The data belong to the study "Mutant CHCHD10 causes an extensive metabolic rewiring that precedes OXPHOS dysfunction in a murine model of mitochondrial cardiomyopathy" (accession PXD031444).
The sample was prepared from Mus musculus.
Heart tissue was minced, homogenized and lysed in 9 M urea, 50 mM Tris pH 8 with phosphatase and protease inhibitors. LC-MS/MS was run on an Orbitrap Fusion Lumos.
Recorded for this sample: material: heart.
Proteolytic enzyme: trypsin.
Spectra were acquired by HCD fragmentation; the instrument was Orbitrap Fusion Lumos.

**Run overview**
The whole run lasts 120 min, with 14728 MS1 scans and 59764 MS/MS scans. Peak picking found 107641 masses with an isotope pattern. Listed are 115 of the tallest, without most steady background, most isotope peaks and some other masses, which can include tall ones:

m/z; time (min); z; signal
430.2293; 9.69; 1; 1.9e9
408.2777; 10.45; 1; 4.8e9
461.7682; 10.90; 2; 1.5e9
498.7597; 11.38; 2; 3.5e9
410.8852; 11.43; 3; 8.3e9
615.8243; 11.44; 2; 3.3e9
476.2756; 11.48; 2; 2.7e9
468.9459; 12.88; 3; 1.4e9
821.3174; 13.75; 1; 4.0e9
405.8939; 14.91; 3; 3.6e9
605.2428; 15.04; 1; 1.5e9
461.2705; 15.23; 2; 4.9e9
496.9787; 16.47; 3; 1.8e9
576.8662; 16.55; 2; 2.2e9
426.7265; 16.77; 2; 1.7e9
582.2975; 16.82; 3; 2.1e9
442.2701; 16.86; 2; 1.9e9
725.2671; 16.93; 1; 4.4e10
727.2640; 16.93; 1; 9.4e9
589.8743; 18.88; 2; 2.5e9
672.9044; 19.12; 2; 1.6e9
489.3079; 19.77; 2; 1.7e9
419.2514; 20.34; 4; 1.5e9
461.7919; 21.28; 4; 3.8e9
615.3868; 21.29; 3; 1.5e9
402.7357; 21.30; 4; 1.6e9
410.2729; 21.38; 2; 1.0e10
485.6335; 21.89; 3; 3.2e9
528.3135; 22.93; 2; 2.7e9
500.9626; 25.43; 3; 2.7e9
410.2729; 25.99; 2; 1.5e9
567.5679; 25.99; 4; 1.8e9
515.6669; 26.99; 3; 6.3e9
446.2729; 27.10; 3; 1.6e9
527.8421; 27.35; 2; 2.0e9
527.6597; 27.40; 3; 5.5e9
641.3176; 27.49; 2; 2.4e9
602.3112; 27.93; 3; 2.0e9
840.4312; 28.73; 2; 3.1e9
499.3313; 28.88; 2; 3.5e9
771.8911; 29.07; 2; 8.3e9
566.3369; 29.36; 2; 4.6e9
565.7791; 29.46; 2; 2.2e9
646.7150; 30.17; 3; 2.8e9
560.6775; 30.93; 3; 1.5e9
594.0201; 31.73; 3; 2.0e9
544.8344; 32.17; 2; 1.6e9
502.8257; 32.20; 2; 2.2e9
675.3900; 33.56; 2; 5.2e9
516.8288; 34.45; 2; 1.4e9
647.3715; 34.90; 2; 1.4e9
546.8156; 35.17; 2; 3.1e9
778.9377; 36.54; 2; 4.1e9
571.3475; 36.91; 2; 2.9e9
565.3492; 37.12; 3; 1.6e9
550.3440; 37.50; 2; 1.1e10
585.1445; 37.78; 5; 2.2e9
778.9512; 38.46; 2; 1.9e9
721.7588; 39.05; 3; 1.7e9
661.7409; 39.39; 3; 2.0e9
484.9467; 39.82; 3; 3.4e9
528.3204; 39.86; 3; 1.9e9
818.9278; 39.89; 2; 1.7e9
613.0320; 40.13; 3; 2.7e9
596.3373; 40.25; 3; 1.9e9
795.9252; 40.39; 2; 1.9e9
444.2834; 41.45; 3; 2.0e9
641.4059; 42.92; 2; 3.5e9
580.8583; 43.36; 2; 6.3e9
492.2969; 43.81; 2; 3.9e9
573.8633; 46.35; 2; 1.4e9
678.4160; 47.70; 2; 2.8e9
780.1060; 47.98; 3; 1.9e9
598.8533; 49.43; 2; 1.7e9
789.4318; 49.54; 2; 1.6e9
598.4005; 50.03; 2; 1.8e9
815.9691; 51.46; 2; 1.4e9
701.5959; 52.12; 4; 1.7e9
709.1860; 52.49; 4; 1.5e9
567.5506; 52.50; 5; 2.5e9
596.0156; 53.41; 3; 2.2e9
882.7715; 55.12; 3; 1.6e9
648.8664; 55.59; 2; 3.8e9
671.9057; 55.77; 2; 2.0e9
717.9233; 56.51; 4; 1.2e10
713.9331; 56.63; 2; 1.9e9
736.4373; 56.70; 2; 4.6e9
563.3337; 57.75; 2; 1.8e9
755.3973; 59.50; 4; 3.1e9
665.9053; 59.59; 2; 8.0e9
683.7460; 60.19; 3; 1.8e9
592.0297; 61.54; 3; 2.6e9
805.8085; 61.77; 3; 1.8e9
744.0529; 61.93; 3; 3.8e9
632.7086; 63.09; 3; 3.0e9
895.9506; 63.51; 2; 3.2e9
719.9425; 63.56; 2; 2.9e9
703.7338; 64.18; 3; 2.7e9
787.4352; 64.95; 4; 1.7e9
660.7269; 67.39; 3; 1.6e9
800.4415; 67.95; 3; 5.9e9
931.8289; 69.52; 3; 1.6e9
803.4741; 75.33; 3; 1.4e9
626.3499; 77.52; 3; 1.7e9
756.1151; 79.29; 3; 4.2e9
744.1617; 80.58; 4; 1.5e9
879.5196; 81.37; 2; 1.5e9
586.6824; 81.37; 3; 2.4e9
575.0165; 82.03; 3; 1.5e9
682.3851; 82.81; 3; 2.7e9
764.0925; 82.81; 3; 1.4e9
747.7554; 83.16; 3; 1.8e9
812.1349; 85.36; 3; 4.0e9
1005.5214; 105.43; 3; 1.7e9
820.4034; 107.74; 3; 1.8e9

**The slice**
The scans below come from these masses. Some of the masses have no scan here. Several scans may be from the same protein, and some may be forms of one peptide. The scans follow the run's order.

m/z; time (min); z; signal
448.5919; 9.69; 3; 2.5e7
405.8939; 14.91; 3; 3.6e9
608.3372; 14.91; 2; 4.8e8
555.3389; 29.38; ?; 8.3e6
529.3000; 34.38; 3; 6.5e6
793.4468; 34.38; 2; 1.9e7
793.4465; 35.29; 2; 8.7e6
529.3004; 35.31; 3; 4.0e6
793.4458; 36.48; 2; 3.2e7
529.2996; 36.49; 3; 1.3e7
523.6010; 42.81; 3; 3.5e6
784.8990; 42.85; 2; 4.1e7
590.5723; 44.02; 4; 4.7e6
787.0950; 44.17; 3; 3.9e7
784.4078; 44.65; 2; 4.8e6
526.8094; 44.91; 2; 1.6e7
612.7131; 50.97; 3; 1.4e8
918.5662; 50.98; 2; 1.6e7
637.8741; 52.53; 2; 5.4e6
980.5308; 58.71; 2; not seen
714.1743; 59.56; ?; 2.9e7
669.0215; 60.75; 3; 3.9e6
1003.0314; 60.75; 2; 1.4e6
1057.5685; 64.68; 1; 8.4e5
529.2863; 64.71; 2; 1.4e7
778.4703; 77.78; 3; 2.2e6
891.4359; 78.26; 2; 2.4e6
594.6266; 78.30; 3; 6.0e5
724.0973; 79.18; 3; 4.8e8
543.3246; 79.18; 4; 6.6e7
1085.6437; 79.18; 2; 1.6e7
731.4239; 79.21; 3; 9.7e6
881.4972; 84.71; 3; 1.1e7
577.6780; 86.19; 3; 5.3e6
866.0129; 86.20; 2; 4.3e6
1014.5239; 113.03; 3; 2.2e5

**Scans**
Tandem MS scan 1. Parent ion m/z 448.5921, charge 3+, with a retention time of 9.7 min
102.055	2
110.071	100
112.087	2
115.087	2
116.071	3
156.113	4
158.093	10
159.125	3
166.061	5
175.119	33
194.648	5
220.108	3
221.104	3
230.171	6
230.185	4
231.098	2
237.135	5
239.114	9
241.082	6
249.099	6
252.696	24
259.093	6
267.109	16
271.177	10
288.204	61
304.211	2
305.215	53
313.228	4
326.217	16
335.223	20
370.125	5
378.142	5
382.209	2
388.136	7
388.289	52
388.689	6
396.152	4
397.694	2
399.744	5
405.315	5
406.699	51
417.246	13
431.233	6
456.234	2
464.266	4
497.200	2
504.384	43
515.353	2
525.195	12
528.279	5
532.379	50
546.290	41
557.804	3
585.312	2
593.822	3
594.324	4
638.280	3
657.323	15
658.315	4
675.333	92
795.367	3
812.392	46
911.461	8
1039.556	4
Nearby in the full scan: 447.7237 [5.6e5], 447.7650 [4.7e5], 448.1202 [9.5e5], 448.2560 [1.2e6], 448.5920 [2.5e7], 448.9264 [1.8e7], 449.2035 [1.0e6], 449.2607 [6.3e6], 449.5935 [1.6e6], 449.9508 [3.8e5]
Marked peaks: 175.119 y1 +R | 288.204 y2 +I | 417.246 y3 +E | 546.290 y4 +E | 675.333 y5 +E | 812.392 y6 +H | 406.699 y6²⁺ | 911.461 y7 +V | 456.234 y7²⁺ | 532.379 b2 +[TMTpro]-KV | 335.223 b3²⁺ +H | 399.744 b4²⁺ +E | 464.266 b5²⁺ +E | 158.093 y1-NH3 | 271.177 y2-NH3 | 528.279 y4-H2O | 657.323 y5-H2O | 795.367 y6-NH3 | 397.694 y6-H2O²⁺ | 515.353 b2-NH3 | 326.217 b3-H2O²⁺ | 405.315 a1 | 504.384 a2 | 231.098 EE-CO internal | 237.135 VH internal | 239.114 HE-CO internal | 241.082 EE-H2O internal | 249.099 HE-H2O internal | 259.093 EE internal | 267.109 HE internal | 370.125 EEE-H2O internal | 378.142 HEE-H2O internal | 388.136 EEE internal | 396.152 HEE internal | 525.195 HEEE internal | 102.055 Imm-E | 110.071 Imm-H | 112.087 Imm-R-NH3 | 305.215 cleaved tag
Match: [TMTpro]-KVHEEEIR
Estimated confidence: 0.50
Alternative assignments: K[TMTpro]VHEEEIR (confidence 0.45)
The peaks do not settle the modification site.
Protein: Desmin (Des, P31001)

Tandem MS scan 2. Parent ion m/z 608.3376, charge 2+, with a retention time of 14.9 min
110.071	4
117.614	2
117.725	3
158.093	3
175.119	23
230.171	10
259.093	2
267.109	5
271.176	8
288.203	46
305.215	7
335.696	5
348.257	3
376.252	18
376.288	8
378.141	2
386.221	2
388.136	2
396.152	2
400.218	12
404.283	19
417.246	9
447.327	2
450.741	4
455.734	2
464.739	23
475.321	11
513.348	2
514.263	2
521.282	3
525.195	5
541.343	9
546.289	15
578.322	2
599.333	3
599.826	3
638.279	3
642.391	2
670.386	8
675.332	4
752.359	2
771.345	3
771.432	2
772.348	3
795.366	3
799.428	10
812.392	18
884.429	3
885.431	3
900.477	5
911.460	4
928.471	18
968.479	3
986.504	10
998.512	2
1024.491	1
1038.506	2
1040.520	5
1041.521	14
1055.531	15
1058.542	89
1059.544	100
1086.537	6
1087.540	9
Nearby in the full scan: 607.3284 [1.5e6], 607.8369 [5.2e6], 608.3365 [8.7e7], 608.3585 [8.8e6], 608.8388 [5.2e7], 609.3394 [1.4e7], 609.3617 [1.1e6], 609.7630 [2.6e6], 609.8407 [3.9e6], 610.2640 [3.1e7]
Marked peaks: 175.119 y1 +R | 288.203 y2 +I | 417.246 y3 +E | 546.289 y4 +E | 675.332 y5 +E | 812.392 y6 +H | 404.283 b1 +[TMTpro]-V | 541.343 b2 +H | 670.386 b3 +E | 799.428 b4 +E | 400.218 b4²⁺ | 928.471 b5 +E | 464.739 b5²⁺ | 521.282 b6²⁺ +I | 158.093 y1-NH3 | 271.176 y2-NH3 | 795.366 y6-NH3 | 455.734 b5-H2O²⁺ | 376.288 a1 | 513.348 a2 | 642.391 a3 | 771.432 a4 | 900.477 a5 | 599.333 precursor-H2O²⁺ | 599.826 precursor-NH3²⁺ | 259.093 EE internal | 267.109 HE internal | 378.141 HEE-H2O internal | 388.136 EEE internal | 396.152 HEE internal | 525.195 HEEE internal | 110.071 Imm-H | 305.215 cleaved tag
Match: [TMTpro]-VHEEEIR
Estimated confidence: 0.99
Protein: Desmin (Des, P31001)

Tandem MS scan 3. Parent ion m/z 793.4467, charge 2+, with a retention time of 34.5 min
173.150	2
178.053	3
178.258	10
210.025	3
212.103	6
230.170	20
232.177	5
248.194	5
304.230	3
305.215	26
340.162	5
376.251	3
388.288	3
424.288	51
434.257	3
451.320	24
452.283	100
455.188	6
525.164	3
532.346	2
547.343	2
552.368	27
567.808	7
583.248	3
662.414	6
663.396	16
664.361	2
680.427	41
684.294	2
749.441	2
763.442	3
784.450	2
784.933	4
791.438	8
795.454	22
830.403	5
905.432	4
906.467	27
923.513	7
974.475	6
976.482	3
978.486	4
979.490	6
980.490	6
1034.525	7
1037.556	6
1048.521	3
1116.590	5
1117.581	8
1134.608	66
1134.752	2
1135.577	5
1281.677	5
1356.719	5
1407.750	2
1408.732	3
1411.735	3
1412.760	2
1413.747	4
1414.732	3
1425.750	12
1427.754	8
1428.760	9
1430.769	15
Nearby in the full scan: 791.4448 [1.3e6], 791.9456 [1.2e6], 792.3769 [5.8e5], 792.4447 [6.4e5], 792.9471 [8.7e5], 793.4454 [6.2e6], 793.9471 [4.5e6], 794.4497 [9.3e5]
Marked peaks: 451.320 y1 +K[TMTpro] | 552.368 y2 +T | 680.427 y3 +Q | 795.454 y4 +N[Deamidated] | 923.513 y5 +Q | 1037.556 y6 +N | 1134.608 y7 +P | 567.808 y7²⁺ | 452.283 b1 +[TMTpro]-F | 791.438 b4 +PNQ | 906.467 b5 +N[Deamidated] | 1034.525 b6 +Q | 1135.577 b7 +T | 662.414 y3-H2O | 663.396 y3-NH3 | 1116.590 y7-H2O | 424.288 a1 | 763.442 a4 | 784.933 precursor-NH3²⁺ | 212.103 PN internal | 340.162 PNQ internal | 455.188 PNQN[Deamidated] internal | 583.248 PNQN[Deamidated]Q internal | 684.294 PNQN[Deamidated]QT internal | 305.215 cleaved tag
Match: [TMTpro]-FPNQN[Deamidated]QTK[TMTpro]
Estimated confidence: 0.99
Protein: Cytochrome c oxidase subunit 6B1 (Cox6b1, P56391)

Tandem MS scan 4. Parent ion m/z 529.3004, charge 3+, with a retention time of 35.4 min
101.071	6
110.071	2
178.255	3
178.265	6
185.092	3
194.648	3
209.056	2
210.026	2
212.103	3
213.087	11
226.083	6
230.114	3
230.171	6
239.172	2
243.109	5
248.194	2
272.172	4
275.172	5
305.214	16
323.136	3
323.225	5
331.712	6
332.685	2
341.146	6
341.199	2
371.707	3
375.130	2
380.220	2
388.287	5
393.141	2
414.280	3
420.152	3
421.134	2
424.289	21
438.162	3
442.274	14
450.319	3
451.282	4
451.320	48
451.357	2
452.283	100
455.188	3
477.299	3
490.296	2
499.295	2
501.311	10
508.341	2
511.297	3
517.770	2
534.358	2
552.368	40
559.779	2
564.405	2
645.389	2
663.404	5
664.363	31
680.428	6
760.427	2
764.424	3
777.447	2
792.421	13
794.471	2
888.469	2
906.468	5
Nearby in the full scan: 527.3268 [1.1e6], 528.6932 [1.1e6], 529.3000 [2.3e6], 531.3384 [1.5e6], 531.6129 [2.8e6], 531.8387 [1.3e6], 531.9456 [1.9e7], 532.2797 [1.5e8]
Same neutral mass as scan 3, at another charge. A modification may sit on another residue here, which would move the fragments between the two sites. The peaks in common include scan 3's b1, b5, y1, y2 and y3.
Marked peaks: 451.320 y1 +K[TMTpro] | 552.368 y2 +T | 680.428 y3 +Q | 794.471 y4 +N | 452.283 b1 +[TMTpro]-F | 664.363 b3 +PN[Deamidated] | 792.421 b4 +Q | 906.468 b5 +N | 534.358 y2-H2O | 663.404 y3-NH3 | 331.712 y3-H2O²⁺ | 777.447 y4-NH3 | 424.289 a1 | 764.424 a4 | 185.092 PN[Deamidated]-CO internal | 212.103 QT-H2O internal | 213.087 PN[Deamidated] internal | 230.114 QT internal | 243.109 QN internal | 341.146 PN[Deamidated]Q internal | 455.188 PN[Deamidated]QN internal | 101.071 Imm-Q | 305.214 cleaved tag
Match: [TMTpro]-FPN[Deamidated]QNQTK[TMTpro]
Estimated confidence: 0.98
Protein: Cytochrome c oxidase subunit 6B1 (Cox6b1, P56391)

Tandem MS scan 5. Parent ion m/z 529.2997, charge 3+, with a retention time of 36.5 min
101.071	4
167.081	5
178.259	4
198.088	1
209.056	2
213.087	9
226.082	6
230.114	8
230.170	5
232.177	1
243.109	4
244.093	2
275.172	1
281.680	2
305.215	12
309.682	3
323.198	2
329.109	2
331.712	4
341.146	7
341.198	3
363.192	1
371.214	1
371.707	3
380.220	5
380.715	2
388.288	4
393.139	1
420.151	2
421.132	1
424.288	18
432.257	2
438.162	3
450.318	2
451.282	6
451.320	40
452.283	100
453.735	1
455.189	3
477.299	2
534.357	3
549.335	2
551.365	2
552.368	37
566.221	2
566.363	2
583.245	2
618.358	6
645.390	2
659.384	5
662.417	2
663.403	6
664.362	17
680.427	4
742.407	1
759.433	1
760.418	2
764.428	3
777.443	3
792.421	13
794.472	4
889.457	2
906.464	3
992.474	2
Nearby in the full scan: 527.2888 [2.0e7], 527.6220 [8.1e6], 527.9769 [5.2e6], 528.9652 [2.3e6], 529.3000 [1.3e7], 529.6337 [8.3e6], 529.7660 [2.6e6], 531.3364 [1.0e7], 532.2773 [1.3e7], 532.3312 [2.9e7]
The same neutral mass as scan 3, at another charge, but 2 min later. A modification may sit on another residue here, which would move the fragments between the two sites. Shared peaks include scan 3's b1, b5, y1, y2 and y3.
Marked peaks: 451.320 y1 +K[TMTpro] | 552.368 y2 +T | 680.427 y3 +Q | 794.472 y4 +N | 452.283 b1 +[TMTpro]-F | 549.335 b2 +P | 664.362 b3 +N[Deamidated] | 792.421 b4 +Q | 906.464 b5 +N | 534.357 y2-H2O | 662.417 y3-H2O | 663.403 y3-NH3 | 331.712 y3-H2O²⁺ | 777.443 y4-NH3 | 424.288 a1 | 764.428 a4 | 213.087 PN[Deamidated] internal | 230.114 QT internal | 243.109 QN internal | 244.093 N[Deamidated]Q internal | 341.146 PN[Deamidated]Q internal | 455.189 PN[Deamidated]QN internal | 583.245 PN[Deamidated]QNQ internal | 101.071 Imm-Q | 305.215 cleaved tag
Match: [TMTpro]-FPN[Deamidated]QNQTK[TMTpro]
Estimated confidence: 0.99
Protein: Cytochrome c oxidase subunit 6B1 (Cox6b1, P56391)

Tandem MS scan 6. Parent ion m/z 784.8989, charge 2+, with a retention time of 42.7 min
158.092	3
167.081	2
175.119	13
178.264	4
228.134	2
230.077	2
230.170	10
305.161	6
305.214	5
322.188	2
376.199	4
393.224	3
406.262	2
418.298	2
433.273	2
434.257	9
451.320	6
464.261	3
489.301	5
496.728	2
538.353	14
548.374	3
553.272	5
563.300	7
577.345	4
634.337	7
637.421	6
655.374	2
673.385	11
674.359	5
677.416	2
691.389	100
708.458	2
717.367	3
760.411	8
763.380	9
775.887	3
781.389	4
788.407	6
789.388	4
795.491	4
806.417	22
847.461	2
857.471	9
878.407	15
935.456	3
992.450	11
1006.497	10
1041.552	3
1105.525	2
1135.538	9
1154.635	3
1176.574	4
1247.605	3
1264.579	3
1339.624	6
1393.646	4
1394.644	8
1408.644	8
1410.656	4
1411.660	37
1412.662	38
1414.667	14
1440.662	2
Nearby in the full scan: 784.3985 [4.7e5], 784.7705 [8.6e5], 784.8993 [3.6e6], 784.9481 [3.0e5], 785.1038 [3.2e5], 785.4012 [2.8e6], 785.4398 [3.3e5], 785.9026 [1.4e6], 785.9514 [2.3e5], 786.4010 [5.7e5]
Marked peaks: 175.119 y1 +R | 322.188 y2 +F | 393.224 y3 +A | 464.261 y4 +A | 577.345 y5 +L | 691.389 y6 +N | 806.417 y7 +N[Deamidated] | 935.456 y8 +E | 1006.497 y9 +A | 1135.538 y10 +E | 434.257 b1 +[TMTpro]-E | 563.300 b2 +E | 634.337 b3 +A | 763.380 b4 +E | 878.407 b5 +N[Deamidated] | 992.450 b6 +N | 1105.525 b7 +L | 1176.574 b8 +A | 1247.605 b9 +A | 158.092 y1-NH3 | 305.161 y2-NH3 | 376.199 y3-NH3 | 674.359 y6-NH3 | 789.388 y7-NH3 | 406.262 a1 | 775.887 precursor-H2O²⁺ | 228.134 NL internal | 230.077 N[Deamidated]N internal | 305.214 cleaved tag
Match: [TMTpro]-EEAEN[Deamidated]NLAAFR
Estimated confidence: 0.99
Protein: Desmin (Des, P31001)

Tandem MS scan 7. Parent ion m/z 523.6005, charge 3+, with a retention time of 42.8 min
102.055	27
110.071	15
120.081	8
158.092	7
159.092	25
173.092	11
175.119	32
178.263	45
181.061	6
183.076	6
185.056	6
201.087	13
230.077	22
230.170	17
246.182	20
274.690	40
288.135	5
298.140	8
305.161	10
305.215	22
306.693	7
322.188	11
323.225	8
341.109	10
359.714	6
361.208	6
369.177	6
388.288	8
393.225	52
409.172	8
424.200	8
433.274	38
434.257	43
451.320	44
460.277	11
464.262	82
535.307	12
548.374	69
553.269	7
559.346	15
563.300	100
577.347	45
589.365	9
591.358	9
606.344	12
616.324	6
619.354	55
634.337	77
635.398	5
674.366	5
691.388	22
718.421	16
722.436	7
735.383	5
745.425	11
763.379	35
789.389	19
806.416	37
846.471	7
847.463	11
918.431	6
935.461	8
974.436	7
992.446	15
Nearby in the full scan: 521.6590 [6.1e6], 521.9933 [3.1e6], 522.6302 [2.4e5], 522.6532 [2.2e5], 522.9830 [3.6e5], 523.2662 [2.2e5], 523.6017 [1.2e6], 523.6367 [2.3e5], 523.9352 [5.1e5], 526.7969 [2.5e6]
Same neutral mass as scan 6, at another charge and at about the same time. Recurring here: that scan's y1, y2, y3, y4, y5, y6, y7 and y8.
Marked peaks: 175.119 y1 +R | 322.188 y2 +F | 393.225 y3 +A | 464.262 y4 +A | 577.347 y5 +L | 691.388 y6 +N | 806.416 y7 +N[Deamidated] | 935.461 y8 +E | 434.257 b1 +[TMTpro]-E | 563.300 b2 +E | 634.337 b3 +A | 763.379 b4 +E | 992.446 b6 +N[Deamidated]N | 158.092 y1-NH3 | 305.161 y2-NH3 | 674.366 y6-NH3 | 789.389 y7-NH3 | 918.431 y8-NH3 | 616.324 b3-H2O | 974.436 b6-H2O | 535.307 a2 | 606.344 a3 | 735.383 a4 | 173.092 EA-CO internal | 183.076 EA-H2O internal | 201.087 EA internal | 230.077 N[Deamidated]N internal | 102.055 Imm-E | 120.081 Imm-F | 305.215 cleaved tag
Match: [TMTpro]-EEAEN[Deamidated]NLAAFR
Estimated confidence: 0.90
Alternative assignments: [TMTpro]-EEAENN[Deamidated]LAAFR (confidence 0.10)
The peaks do not settle the modification site.
Protein: Desmin (Des, P31001)

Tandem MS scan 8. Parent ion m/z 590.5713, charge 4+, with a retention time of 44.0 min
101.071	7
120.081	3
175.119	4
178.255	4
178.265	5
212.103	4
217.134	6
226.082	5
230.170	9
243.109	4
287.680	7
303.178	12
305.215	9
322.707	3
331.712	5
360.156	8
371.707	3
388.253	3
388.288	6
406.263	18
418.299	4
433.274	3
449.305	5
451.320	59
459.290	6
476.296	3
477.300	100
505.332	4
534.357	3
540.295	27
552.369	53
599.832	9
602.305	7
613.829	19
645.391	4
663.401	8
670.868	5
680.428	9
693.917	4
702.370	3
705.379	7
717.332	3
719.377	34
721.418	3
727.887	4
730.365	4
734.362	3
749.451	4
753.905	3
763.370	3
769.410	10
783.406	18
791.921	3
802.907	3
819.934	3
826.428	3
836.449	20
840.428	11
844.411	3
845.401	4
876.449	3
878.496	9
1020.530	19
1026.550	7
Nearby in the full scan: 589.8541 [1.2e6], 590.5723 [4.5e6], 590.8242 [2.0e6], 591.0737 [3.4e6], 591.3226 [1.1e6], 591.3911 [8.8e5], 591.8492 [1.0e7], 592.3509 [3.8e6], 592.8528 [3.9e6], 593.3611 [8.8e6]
Relative to scan 4, the neutral mass is about 773.38 Da heavier. Recurring here: that scan's y1, y2 and y3.
Marked peaks: 451.320 y1 +K[TMTpro] | 552.369 y2 +T | 680.428 y3 +Q | 819.934 y11²⁺ | 406.263 b1 +[TMTpro]-T | 477.300 b2 +A | 721.418 b4 +PF | 836.449 b5 +D | 540.295 b7²⁺ +SR | 613.829 b8²⁺ +F | 719.377 b10²⁺ +PN | 783.406 b11²⁺ +Q | 840.428 b12²⁺ +N | 534.357 y2-H2O | 663.401 y3-NH3 | 331.712 y3-H2O²⁺ | 753.905 y10-NH3²⁺ | 459.290 b2-H2O | 449.305 a2 | 212.103 PN internal | 243.109 NQ internal | 360.156 PFD internal | 101.071 Imm-Q | 120.081 Imm-F | 305.215 cleaved tag
Match: [TMTpro]-TAPFDSRFPNQNQTK[TMTpro]
Estimated confidence: 0.99
Protein: Cytochrome c oxidase subunit 6B1 (Cox6b1, P56391)

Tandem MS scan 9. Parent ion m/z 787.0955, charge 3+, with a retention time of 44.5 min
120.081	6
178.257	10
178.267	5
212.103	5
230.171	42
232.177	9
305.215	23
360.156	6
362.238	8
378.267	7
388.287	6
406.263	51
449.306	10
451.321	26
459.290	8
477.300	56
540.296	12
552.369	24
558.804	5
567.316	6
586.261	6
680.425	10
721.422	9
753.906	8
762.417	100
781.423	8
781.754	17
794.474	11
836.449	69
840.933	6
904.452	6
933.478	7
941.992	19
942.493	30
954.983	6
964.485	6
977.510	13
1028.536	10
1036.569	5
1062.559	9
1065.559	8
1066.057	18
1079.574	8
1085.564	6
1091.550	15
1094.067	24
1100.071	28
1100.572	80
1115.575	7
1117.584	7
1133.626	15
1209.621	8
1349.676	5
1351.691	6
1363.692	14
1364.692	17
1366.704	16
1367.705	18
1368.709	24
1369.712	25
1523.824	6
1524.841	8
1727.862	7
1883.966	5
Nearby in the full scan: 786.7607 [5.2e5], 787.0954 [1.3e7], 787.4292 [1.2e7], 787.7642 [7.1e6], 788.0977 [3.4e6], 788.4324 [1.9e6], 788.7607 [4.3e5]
Same neutral mass as scan 8, at another charge and at about the same time. The peaks in common include scan 8's b1, b2, b4, b5, b7²⁺, y1, y2 and y3.
Marked peaks: 451.321 y1 +K[TMTpro] | 552.369 y2 +T | 680.425 y3 +Q | 794.474 y4 +N | 1036.569 y6 +NQ | 1133.626 y7 +P | 567.316 y7²⁺ | 1523.824 y10 +SRF | 762.417 y10²⁺ | 941.992 y13²⁺ +PFD | 977.510 y14²⁺ +A | 406.263 b1 +[TMTpro]-T | 477.300 b2 +A | 721.422 b4 +PF | 836.449 b5 +D | 1079.574 b7 +SR | 540.296 b7²⁺ | 904.452 b13²⁺ | 954.983 b14²⁺ +T | 558.804 y7-NH3²⁺ | 753.906 y10-NH3²⁺ | 933.478 y13-NH3²⁺ | 459.290 b2-H2O | 1062.559 b7-NH3 | 1209.621 b8-NH3 | 378.267 a1 | 449.306 a2 | 781.423 precursor-NH3³⁺ | 212.103 PN internal | 360.156 PFD internal | 120.081 Imm-F | 305.215 cleaved tag | 781.754 precursor-NH3³⁺ iso1 | 942.493 y13²⁺ iso1
Match: [TMTpro]-TAPFDSRFPNQNQTK[TMTpro]
Estimated confidence: 0.99
Protein: Cytochrome c oxidase subunit 6B1 (Cox6b1, P56391)

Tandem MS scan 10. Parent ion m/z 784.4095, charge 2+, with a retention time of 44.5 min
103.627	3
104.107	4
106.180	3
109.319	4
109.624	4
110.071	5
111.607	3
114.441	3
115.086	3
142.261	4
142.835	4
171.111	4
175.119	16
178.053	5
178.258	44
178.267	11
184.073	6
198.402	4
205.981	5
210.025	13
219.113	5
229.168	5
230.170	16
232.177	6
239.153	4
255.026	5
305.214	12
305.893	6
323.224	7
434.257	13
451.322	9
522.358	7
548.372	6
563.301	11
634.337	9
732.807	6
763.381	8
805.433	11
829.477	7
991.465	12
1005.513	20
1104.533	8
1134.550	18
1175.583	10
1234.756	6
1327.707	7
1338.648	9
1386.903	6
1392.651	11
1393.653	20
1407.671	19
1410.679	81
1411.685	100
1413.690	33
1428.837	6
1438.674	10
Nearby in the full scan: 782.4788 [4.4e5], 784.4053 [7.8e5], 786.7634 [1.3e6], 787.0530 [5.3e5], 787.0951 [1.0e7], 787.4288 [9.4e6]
Against scan 7, this peptide measures about 0.98 Da lighter. Recurring here: that scan's b1, b2, b3, b4 and y1. Shifted by that mass: that scan's b6 to 991.465, y7 to 805.433.
Marked peaks: 175.119 y1 +R | 805.433 y7 | 1005.513 y9 +AE | 1134.550 y10 +E | 434.257 b1 +[TMTpro]-E | 563.301 b2 +E | 634.337 b3 +A | 763.381 b4 +E | 991.465 b6 +NN | 1175.583 b8 +LA | 305.214 cleaved tag
Match: [TMTpro]-EEAENNLAAFR
Estimated confidence: 0.99
Protein: Desmin (Des, P31001)

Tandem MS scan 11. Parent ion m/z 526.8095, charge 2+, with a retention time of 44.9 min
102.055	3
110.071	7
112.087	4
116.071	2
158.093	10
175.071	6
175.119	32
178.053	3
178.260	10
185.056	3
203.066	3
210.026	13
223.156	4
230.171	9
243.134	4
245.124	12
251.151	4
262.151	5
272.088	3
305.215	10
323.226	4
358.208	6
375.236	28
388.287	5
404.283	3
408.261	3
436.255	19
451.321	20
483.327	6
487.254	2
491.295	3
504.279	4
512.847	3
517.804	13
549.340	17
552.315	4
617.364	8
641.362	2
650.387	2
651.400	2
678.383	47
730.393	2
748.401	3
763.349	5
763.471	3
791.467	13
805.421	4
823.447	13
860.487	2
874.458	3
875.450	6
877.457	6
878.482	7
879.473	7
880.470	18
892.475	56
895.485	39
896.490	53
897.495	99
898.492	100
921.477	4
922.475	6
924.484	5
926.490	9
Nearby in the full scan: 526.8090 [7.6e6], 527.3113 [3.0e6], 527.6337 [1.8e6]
Marked peaks: 175.119 y1 +R | 262.151 y2 +S | 375.236 y3 +L | 504.279 y4 +E | 549.340 b4 | 678.383 b5 +E | 791.467 b6 +L | 158.093 y1-NH3 | 245.124 y2-NH3 | 358.208 y3-NH3 | 487.254 y4-NH3 | 860.487 b7-H2O | 650.387 a5 | 763.471 a6 | 517.804 precursor-H2O²⁺ | 102.055 Imm-E | 110.071 Imm-H | 112.087 Imm-R-NH3
Match: VRRHELSR
Estimated confidence: 0.98
Protein: Valine--tRNA ligase, mitochondrial (Vars2, Q3U2A8)

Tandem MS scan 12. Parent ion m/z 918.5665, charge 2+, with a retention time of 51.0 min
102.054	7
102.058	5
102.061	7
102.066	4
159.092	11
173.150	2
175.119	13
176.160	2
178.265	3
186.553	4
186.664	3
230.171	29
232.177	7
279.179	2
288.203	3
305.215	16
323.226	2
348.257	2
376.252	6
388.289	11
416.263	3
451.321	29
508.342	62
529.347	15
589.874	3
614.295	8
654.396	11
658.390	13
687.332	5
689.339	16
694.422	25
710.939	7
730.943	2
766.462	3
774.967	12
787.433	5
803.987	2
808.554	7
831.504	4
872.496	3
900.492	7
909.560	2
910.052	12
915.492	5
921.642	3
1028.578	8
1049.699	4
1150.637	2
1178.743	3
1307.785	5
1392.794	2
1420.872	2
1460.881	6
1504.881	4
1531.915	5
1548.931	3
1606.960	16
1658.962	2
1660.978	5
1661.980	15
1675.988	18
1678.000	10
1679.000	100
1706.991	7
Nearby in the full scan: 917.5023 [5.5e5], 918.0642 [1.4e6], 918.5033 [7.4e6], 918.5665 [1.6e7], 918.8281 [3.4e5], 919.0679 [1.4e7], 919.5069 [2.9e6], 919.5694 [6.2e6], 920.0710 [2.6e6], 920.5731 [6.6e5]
Marked peaks: 175.119 y1 +R | 288.203 y2 +L | 416.263 y3 +Q | 529.347 y4 +I | 658.390 y5 +E | 787.433 y6 +E | 915.492 y7 +Q | 1028.578 y8 +L | 1460.881 y9 +K[TMTpro] | 730.943 y9²⁺ | 376.252 b1 +[TMTpro]-A | 808.554 b2 +K[TMTpro] | 921.642 b3 +L | 1049.699 b4 +Q | 1178.743 b5 +E | 589.874 b5²⁺ | 1307.785 b6 +E | 654.396 b6²⁺ | 1420.872 b7 +I | 710.939 b7²⁺ | 1548.931 b8 +Q | 774.967 b8²⁺ | 831.504 b9²⁺ +L | 1531.915 b8-NH3 | 348.257 a1 | 909.560 precursor-H2O²⁺ | 910.052 precursor-NH3²⁺ | 102.054 Imm-E | 305.215 cleaved tag
Match: [TMTpro]-AK[TMTpro]LQEEIQLR
Estimated confidence: 0.99
Protein: Desmin (Des, P31001)

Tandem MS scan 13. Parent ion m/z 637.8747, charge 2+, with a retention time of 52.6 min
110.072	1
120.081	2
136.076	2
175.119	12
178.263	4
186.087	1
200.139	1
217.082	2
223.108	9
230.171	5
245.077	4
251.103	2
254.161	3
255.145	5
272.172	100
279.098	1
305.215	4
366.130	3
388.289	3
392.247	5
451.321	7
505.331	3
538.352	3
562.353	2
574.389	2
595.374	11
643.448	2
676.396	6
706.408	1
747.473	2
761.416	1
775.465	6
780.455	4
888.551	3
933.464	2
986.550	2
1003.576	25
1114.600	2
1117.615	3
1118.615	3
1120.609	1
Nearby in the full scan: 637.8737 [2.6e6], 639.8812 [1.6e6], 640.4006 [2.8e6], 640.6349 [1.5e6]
Marked peaks: 175.119 y1 +R | 272.172 y2 +P | 392.247 b1 +[TMTpro]-S | 505.331 b2 +L | 562.353 b3 +G | 676.396 b4 +N | 775.465 b5 +V | 888.551 b6 +L | 1003.576 b7 +D | 254.161 y2-H2O | 255.145 y2-NH3 | 986.550 b7-NH3 | 747.473 a5 | 305.215 cleaved tag
Match: [TMTpro]-SLGNVLDPR
Estimated confidence: 0.99
Protein: Valine--tRNA ligase, mitochondrial (Vars2, Q3U2A8)

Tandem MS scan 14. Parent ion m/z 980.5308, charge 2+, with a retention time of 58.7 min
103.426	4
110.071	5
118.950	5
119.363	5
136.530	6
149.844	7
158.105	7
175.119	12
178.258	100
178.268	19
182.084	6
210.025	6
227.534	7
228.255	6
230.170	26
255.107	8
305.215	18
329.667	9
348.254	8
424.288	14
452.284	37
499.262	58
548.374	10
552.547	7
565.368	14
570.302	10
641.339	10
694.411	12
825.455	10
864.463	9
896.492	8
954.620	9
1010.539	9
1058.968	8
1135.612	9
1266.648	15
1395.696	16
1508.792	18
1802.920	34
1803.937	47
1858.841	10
Marked peaks: 175.119 y1 +R | 499.262 y4 +E[Dehydrated]VN | 570.302 y5 +A | 641.339 y6 +A | 825.455 y8 +AL | 896.492 y9 +A | 1010.539 y10 +N | 1266.648 y12 +QQ | 1395.696 y13 +E | 1508.792 y14 +L | 452.284 b1 +[TMTpro]-F | 565.368 b2 +L | 694.411 b3 +E | 1135.612 b7 | 424.288 a1 | 305.215 cleaved tag
Match: [TMTpro]-FLEQQNAALAAE[Dehydrated]VNR
Estimated confidence: 0.85
Protein: Desmin (Des, P31001)

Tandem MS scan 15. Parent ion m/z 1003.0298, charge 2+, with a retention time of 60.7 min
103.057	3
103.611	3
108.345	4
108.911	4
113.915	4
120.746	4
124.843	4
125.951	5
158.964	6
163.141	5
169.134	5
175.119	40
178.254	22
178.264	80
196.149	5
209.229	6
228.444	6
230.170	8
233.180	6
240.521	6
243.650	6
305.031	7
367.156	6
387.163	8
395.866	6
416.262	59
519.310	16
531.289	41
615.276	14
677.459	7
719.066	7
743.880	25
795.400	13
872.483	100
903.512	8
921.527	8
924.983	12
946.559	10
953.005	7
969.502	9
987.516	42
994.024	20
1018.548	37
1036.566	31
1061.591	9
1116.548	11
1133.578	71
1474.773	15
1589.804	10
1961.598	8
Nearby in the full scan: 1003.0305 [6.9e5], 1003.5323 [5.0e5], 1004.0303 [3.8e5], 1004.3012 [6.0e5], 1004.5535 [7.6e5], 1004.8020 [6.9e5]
Marked peaks: 175.119 y1 +R | 416.262 y3 +LQ | 531.289 y4 +D | 872.483 y7 +LID | 987.516 y8 +N[Deamidated] | 743.880 y12²⁺ | 519.310 b2 +[TMTpro]-VD | 1018.548 b6 | 1133.578 b7 +N[Deamidated] | 1474.773 b10 +LID | 1589.804 b11 +D | 795.400 b11²⁺ | 969.502 y8-H2O | 1116.548 b7-NH3 | 994.024 precursor-H2O²⁺ | 387.163 RDN[Deamidated] internal
Match: [TMTpro]-VDVERDN[Deamidated]LIDDLQR
Estimated confidence: 0.99
Protein: Desmin (Des, P31001)

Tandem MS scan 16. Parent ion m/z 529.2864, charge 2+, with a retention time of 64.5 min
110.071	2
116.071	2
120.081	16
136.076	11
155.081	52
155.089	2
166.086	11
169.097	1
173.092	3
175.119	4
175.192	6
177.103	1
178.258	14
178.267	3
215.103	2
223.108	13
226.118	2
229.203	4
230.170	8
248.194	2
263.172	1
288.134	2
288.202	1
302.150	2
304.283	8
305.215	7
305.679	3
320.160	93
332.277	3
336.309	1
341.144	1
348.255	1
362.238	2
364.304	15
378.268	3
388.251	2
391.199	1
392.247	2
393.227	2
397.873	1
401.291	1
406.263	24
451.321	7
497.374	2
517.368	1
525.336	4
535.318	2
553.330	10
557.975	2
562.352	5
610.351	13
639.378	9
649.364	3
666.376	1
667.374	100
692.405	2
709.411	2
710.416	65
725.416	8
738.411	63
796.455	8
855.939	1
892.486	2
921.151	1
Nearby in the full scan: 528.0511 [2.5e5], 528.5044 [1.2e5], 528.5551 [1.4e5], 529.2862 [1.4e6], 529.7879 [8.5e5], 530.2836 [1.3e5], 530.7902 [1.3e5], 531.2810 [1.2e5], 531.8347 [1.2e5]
Marked peaks: 166.086 y1 +F | 223.108 y2 +G | 320.160 y3 +P | 391.199 y4 +A | 406.263 b1 +[TMTpro]-T | 553.330 b2 +F | 610.351 b3 +G | 667.374 b4 +G | 738.411 b5 +A | 892.486 b7 +PG | 302.150 y3-H2O | 535.318 b2-H2O | 649.364 b4-H2O | 378.268 a1 | 525.336 a2 | 639.378 a4 | 710.416 a5 | 155.081 PG internal | 169.097 AP internal | 226.118 GAP internal | 120.081 Imm-F | 305.215 cleaved tag
Match: [TMTpro]-TFGGAPGF
Estimated confidence: 0.99
Protein: Desmin (Des, P31001)

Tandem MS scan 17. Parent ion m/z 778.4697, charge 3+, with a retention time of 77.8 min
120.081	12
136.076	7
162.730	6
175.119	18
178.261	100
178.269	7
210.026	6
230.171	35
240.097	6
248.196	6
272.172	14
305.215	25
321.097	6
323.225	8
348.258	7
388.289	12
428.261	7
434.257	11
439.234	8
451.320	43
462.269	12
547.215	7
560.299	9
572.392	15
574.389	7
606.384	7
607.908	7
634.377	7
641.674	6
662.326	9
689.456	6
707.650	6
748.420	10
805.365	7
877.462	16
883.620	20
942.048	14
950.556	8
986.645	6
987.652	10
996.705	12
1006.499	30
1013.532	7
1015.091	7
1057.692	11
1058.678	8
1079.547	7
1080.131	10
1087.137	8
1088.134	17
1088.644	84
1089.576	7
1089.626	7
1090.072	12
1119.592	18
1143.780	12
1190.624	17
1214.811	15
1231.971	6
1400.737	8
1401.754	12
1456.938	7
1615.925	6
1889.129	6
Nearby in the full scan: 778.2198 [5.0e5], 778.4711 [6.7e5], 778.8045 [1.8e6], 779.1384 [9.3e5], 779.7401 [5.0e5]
Marked peaks: 451.320 y1 +K[TMTpro] | 883.620 y2 +K[TMTpro] | 996.705 y3 +L | 1143.780 y4 +F | 572.392 y4²⁺ | 1214.811 y5 +A | 607.908 y5²⁺ | 1456.938 y7 +EI | 434.257 b1 +[TMTpro]-E | 634.377 b3 +SL | 748.420 b4 +N | 877.462 b5 +E | 1006.499 b6 +E | 1119.592 b7 +I | 1190.624 b8 +A | 942.048 b11²⁺ +FLK[TMTpro] | 606.384 a3 | 120.081 Imm-F | 305.215 cleaved tag
Match: [TMTpro]-ESLNEEIAFLK[TMTpro]K[TMTpro]
Estimated confidence: 0.99
Protein: Desmin (Des, P31001)

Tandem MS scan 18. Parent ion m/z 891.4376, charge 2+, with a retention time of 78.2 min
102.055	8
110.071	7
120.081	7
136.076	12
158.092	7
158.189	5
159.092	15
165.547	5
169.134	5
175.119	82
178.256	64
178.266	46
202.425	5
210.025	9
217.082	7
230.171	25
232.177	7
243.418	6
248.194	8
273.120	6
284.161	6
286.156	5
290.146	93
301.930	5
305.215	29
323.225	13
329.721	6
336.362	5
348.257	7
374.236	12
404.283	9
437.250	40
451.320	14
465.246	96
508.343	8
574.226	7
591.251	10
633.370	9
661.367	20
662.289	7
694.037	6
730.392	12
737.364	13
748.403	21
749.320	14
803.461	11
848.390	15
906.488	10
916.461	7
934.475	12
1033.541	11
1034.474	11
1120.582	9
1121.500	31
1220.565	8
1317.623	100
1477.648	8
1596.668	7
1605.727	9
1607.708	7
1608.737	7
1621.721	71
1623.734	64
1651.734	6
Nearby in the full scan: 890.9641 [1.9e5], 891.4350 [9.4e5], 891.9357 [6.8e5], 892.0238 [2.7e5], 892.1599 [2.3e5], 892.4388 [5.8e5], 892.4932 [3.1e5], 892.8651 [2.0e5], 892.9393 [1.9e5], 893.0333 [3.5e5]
Marked peaks: 175.119 y1 +R | 290.146 y2 +D | 591.251 y4 +WD | 662.289 y5 +A | 749.320 y6 +S | 848.390 y7 +V | 1034.474 y8 +W | 1121.500 y9 +S | 1220.565 y10 +V | 1317.623 y11 +P | 465.246 b1 +[TMTpro]-C[Carbamidomethyl] | 661.367 b3 +PV | 748.403 b4 +S | 934.475 b5 +W | 1033.541 b6 +V | 1120.582 b7 +S | 158.092 y1-NH3 | 273.120 y2-NH3 | 574.226 y4-NH3 | 730.392 b4-H2O | 916.461 b5-H2O | 437.250 a1 | 633.370 a3 | 906.488 a5 | 284.161 PVS internal | 286.156 WV internal | 159.092 Imm-W | 305.215 cleaved tag
Match: [TMTpro]-C[Carbamidomethyl]PVSWVSAWDDR
Estimated confidence: 0.99
Protein: Cytochrome c oxidase subunit 6B1 (Cox6b1, P56391)

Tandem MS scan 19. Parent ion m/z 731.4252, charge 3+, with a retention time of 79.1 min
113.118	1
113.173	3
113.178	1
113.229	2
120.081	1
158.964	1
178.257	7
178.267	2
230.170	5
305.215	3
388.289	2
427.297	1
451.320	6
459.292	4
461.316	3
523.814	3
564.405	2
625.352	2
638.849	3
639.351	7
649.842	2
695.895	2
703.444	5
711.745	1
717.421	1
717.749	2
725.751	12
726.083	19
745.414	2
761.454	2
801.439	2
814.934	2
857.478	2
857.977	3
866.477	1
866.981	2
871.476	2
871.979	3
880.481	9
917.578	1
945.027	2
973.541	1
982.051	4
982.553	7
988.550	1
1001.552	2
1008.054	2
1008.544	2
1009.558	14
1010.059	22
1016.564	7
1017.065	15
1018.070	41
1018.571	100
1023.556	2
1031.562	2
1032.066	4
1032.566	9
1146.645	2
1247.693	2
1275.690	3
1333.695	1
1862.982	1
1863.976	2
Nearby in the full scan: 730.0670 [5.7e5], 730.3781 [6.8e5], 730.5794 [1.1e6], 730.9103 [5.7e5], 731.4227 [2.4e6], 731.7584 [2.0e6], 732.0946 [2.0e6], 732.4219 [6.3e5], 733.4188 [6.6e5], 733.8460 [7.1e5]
Marked peaks: nothing assigned
Match: unknown

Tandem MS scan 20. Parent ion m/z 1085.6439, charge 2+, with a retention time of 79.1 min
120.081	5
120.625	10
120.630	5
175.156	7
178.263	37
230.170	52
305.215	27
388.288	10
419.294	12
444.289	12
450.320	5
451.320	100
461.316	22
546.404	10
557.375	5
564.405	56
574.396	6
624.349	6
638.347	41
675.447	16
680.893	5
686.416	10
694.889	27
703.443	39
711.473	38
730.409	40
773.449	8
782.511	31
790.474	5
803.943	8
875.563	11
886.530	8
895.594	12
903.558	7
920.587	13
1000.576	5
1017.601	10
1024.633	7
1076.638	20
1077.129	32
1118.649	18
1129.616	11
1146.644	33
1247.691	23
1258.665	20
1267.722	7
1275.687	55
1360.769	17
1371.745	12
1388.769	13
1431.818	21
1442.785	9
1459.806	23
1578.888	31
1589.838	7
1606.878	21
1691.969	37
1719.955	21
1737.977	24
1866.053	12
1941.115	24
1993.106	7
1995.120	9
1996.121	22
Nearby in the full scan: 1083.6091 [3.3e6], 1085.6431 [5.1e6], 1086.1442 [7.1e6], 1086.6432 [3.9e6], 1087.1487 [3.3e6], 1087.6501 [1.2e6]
Marked peaks: 451.320 y1 +K[TMTpro] | 564.405 y2 +L | 711.473 y3 +F | 782.511 y4 +A | 895.594 y5 +I | 1024.633 y6 +E | 1267.722 y8 +NE | 461.316 b1 +[TMTpro]-R | 574.396 b2 +I | 703.443 b3 +E | 790.474 b4 +S | 903.558 b5 +L | 1017.601 b6 +N | 1146.644 b7 +E | 1275.687 b8 +E | 638.347 b8²⁺ | 1388.769 b9 +I | 694.889 b9²⁺ | 1459.806 b10 +A | 730.409 b10²⁺ | 1606.878 b11 +F | 803.943 b11²⁺ | 1719.955 b12 +L | 1691.969 y12-H2O | 557.375 b2-NH3 | 686.416 b3-NH3 | 773.449 b4-NH3 | 886.530 b5-NH3 | 1000.576 b6-NH3 | 1129.616 b7-NH3 | 1258.665 b8-NH3 | 1371.745 b9-NH3 | 1442.785 b10-NH3 | 1589.838 b11-NH3 | 546.404 a2 | 675.447 a3 | 875.563 a5 | 1118.649 a7 | 1247.691 a8 | 1360.769 a9 | 1431.818 a10 | 1578.888 a11 | 1076.638 precursor-H2O²⁺ | 1077.129 precursor-NH3²⁺ | 120.081 Imm-F | 305.215 cleaved tag
Match: [TMTpro]-RIESLNEEIAFLK[TMTpro]
Estimated confidence: 0.99
Protein: Desmin (Des, P31001)

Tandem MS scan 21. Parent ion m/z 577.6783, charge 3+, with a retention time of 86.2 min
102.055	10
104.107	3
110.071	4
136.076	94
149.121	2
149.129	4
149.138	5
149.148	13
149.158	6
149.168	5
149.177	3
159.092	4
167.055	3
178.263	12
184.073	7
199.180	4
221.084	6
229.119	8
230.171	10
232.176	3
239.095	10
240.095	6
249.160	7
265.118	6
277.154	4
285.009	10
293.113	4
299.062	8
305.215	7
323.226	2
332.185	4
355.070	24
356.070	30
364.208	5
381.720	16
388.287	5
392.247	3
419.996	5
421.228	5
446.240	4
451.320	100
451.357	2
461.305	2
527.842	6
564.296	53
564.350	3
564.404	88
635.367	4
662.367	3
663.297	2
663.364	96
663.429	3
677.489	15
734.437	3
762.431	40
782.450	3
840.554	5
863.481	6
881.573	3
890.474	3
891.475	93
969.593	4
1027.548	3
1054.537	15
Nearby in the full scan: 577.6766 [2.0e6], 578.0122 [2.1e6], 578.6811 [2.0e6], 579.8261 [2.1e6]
Marked peaks: 451.320 y1 +K[TMTpro] | 564.404 y2 +L | 677.489 y3 +L | 840.554 y4 +Y | 969.593 y5 +E | 392.247 b1 +[TMTpro]-S | 564.296 b3 +GD | 663.364 b4 +V | 762.431 b5 +V | 891.475 b6 +E | 1054.537 b7 +Y | 635.367 a4 | 734.437 a5 | 863.481 a6 | 229.119 VE internal | 249.160 YL-CO internal | 265.118 EY-CO internal | 277.154 YL internal | 293.113 EY internal | 102.055 Imm-E | 136.076 Imm-Y | 305.215 cleaved tag
Match: [TMTpro]-SGDVVEYLLK[TMTpro]
Estimated confidence: 0.99
Protein: Valine--tRNA ligase, mitochondrial (Vars2, Q3U2A8)

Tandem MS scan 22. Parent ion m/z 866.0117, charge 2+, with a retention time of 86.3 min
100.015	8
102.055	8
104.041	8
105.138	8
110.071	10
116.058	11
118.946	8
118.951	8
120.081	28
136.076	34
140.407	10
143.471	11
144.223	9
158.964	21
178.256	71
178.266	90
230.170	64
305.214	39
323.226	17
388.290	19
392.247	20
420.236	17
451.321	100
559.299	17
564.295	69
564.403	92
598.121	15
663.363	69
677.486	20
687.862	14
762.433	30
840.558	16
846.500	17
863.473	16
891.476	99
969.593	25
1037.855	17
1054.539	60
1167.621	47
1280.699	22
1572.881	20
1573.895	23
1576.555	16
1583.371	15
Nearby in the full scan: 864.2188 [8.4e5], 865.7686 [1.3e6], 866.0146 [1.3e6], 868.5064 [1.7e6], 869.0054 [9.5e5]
The same neutral mass as scan 21, at another charge and at about the same time. The peaks in common include that scan's b5, b6, b7, y1, y2, y3, y4 and y5.
Marked peaks: 451.321 y1 +K[TMTpro] | 564.403 y2 +L | 677.486 y3 +L | 840.558 y4 +Y | 969.593 y5 +E | 392.247 b1 +[TMTpro]-S | 564.295 b3 +GD | 663.363 b4 +V | 762.433 b5 +V | 891.476 b6 +E | 1054.539 b7 +Y | 1167.621 b8 +L | 1280.699 b9 +L | 102.055 Imm-E | 136.076 Imm-Y | 305.214 cleaved tag
Match: [TMTpro]-SGDVVEYLLK[TMTpro]
Estimated confidence: 0.99
Protein: Valine--tRNA ligase, mitochondrial (Vars2, Q3U2A8)

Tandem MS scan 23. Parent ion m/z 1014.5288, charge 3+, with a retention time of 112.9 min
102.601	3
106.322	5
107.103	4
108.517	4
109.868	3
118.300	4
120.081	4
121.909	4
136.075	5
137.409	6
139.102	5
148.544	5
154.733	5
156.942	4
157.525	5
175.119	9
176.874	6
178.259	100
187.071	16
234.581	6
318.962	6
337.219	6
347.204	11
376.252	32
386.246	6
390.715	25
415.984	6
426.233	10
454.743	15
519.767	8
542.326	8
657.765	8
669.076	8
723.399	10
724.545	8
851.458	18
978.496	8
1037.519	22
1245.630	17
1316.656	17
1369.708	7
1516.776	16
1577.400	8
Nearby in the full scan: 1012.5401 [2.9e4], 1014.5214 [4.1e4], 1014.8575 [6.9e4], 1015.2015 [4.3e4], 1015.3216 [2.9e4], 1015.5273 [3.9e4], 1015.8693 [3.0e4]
Marked peaks: 175.119 y1 +R | 347.204 y3 +AT | 978.496 y8 | 1245.630 y11 +D[Dehydrated]AV | 1316.656 y12 +A | 1516.776 y14 +SL | 376.252 b1 +[TMTpro]-A | 723.399 b4 +PSY | 851.458 b6 +GA | 1037.519 b8 +GE | 542.326 b3-H2O | 120.081 Imm-F | 136.075 Imm-Y
Match: [TMTpro]-APSYGAGELLDFSLAD[Dehydrated]AVNQEFLATR
Estimated confidence: 0.35
Protein: Desmin (Des, P31001), if the peptide is right

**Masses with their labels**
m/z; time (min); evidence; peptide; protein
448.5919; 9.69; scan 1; [TMTpro]-KVHEEEIR (site uncertain); Des
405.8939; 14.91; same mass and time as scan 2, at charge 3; [TMTpro]-VHEEEIR; Des
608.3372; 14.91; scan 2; [TMTpro]-VHEEEIR; Des
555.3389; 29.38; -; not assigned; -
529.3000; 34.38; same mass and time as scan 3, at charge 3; [TMTpro]-FPNQN[Deamidated]QTK[TMTpro]; Cox6b1
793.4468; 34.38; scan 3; [TMTpro]-FPNQN[Deamidated]QTK[TMTpro]; Cox6b1
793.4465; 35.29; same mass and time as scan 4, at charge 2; [TMTpro]-FPN[Deamidated]QNQTK[TMTpro]; Cox6b1
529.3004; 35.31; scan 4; [TMTpro]-FPN[Deamidated]QNQTK[TMTpro]; Cox6b1
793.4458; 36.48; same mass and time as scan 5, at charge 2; [TMTpro]-FPN[Deamidated]QNQTK[TMTpro]; Cox6b1
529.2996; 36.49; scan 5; [TMTpro]-FPN[Deamidated]QNQTK[TMTpro]; Cox6b1
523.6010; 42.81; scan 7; [TMTpro]-EEAEN[Deamidated]NLAAFR (site uncertain); Des
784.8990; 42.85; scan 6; [TMTpro]-EEAEN[Deamidated]NLAAFR; Des
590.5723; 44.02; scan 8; [TMTpro]-TAPFDSRFPNQNQTK[TMTpro]; Cox6b1
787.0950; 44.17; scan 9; [TMTpro]-TAPFDSRFPNQNQTK[TMTpro]; Cox6b1
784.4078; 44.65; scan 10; [TMTpro]-EEAENNLAAFR; Des
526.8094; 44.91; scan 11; VRRHELSR; Vars2
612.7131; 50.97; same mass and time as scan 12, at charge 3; [TMTpro]-AK[TMTpro]LQEEIQLR; Des
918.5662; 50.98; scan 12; [TMTpro]-AK[TMTpro]LQEEIQLR; Des
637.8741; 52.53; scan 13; [TMTpro]-SLGNVLDPR; Vars2
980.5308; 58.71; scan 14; [TMTpro]-FLEQQNAALAAE[Dehydrated]VNR; Des
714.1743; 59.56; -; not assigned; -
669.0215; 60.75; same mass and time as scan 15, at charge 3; [TMTpro]-VDVERDN[Deamidated]LIDDLQR; Des
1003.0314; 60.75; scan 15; [TMTpro]-VDVERDN[Deamidated]LIDDLQR; Des
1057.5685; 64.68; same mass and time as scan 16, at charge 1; [TMTpro]-TFGGAPGF; Des
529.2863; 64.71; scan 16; [TMTpro]-TFGGAPGF; Des
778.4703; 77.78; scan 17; [TMTpro]-ESLNEEIAFLK[TMTpro]K[TMTpro]; Des
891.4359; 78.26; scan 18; [TMTpro]-C[Carbamidomethyl]PVSWVSAWDDR; Cox6b1
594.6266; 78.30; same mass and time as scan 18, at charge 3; [TMTpro]-C[Carbamidomethyl]PVSWVSAWDDR; Cox6b1
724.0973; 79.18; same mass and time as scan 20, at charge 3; [TMTpro]-RIESLNEEIAFLK[TMTpro]; Des
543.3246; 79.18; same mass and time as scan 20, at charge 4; [TMTpro]-RIESLNEEIAFLK[TMTpro]; Des
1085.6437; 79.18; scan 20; [TMTpro]-RIESLNEEIAFLK[TMTpro]; Des
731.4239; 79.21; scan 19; not assigned; -
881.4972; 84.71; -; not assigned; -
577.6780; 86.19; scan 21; [TMTpro]-SGDVVEYLLK[TMTpro]; Vars2
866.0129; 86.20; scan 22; [TMTpro]-SGDVVEYLLK[TMTpro]; Vars2
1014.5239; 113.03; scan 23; [TMTpro]-APSYGAGELLDFSLAD[Dehydrated]AVNQEFLATR (only a guess); Des, if the peptide is right

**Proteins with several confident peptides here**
- Scans 1, 2, 6, 7, 10, 12, 14, 15, 16, 17 and 20: 9 peptides of Desmin (Des, P31001). These scans cover residues 17-24, 127-141, 175-188, 191-211 and 227-247 of its 469 residues. Scan 23 may belong here too.
- Scans 3, 4, 5, 8, 9 and 18: 3 peptides of Cytochrome c oxidase subunit 6B1 (Cox6b1, P56391). These scans cover residues 14-28 and 65-76 of its 86 residues.
- Scans 11, 13, 21 and 22: 3 peptides of Valine--tRNA ligase, mitochondrial (Vars2, Q3U2A8). These scans cover residues 204-211, 468-477 and 663-671 of its 1060 residues.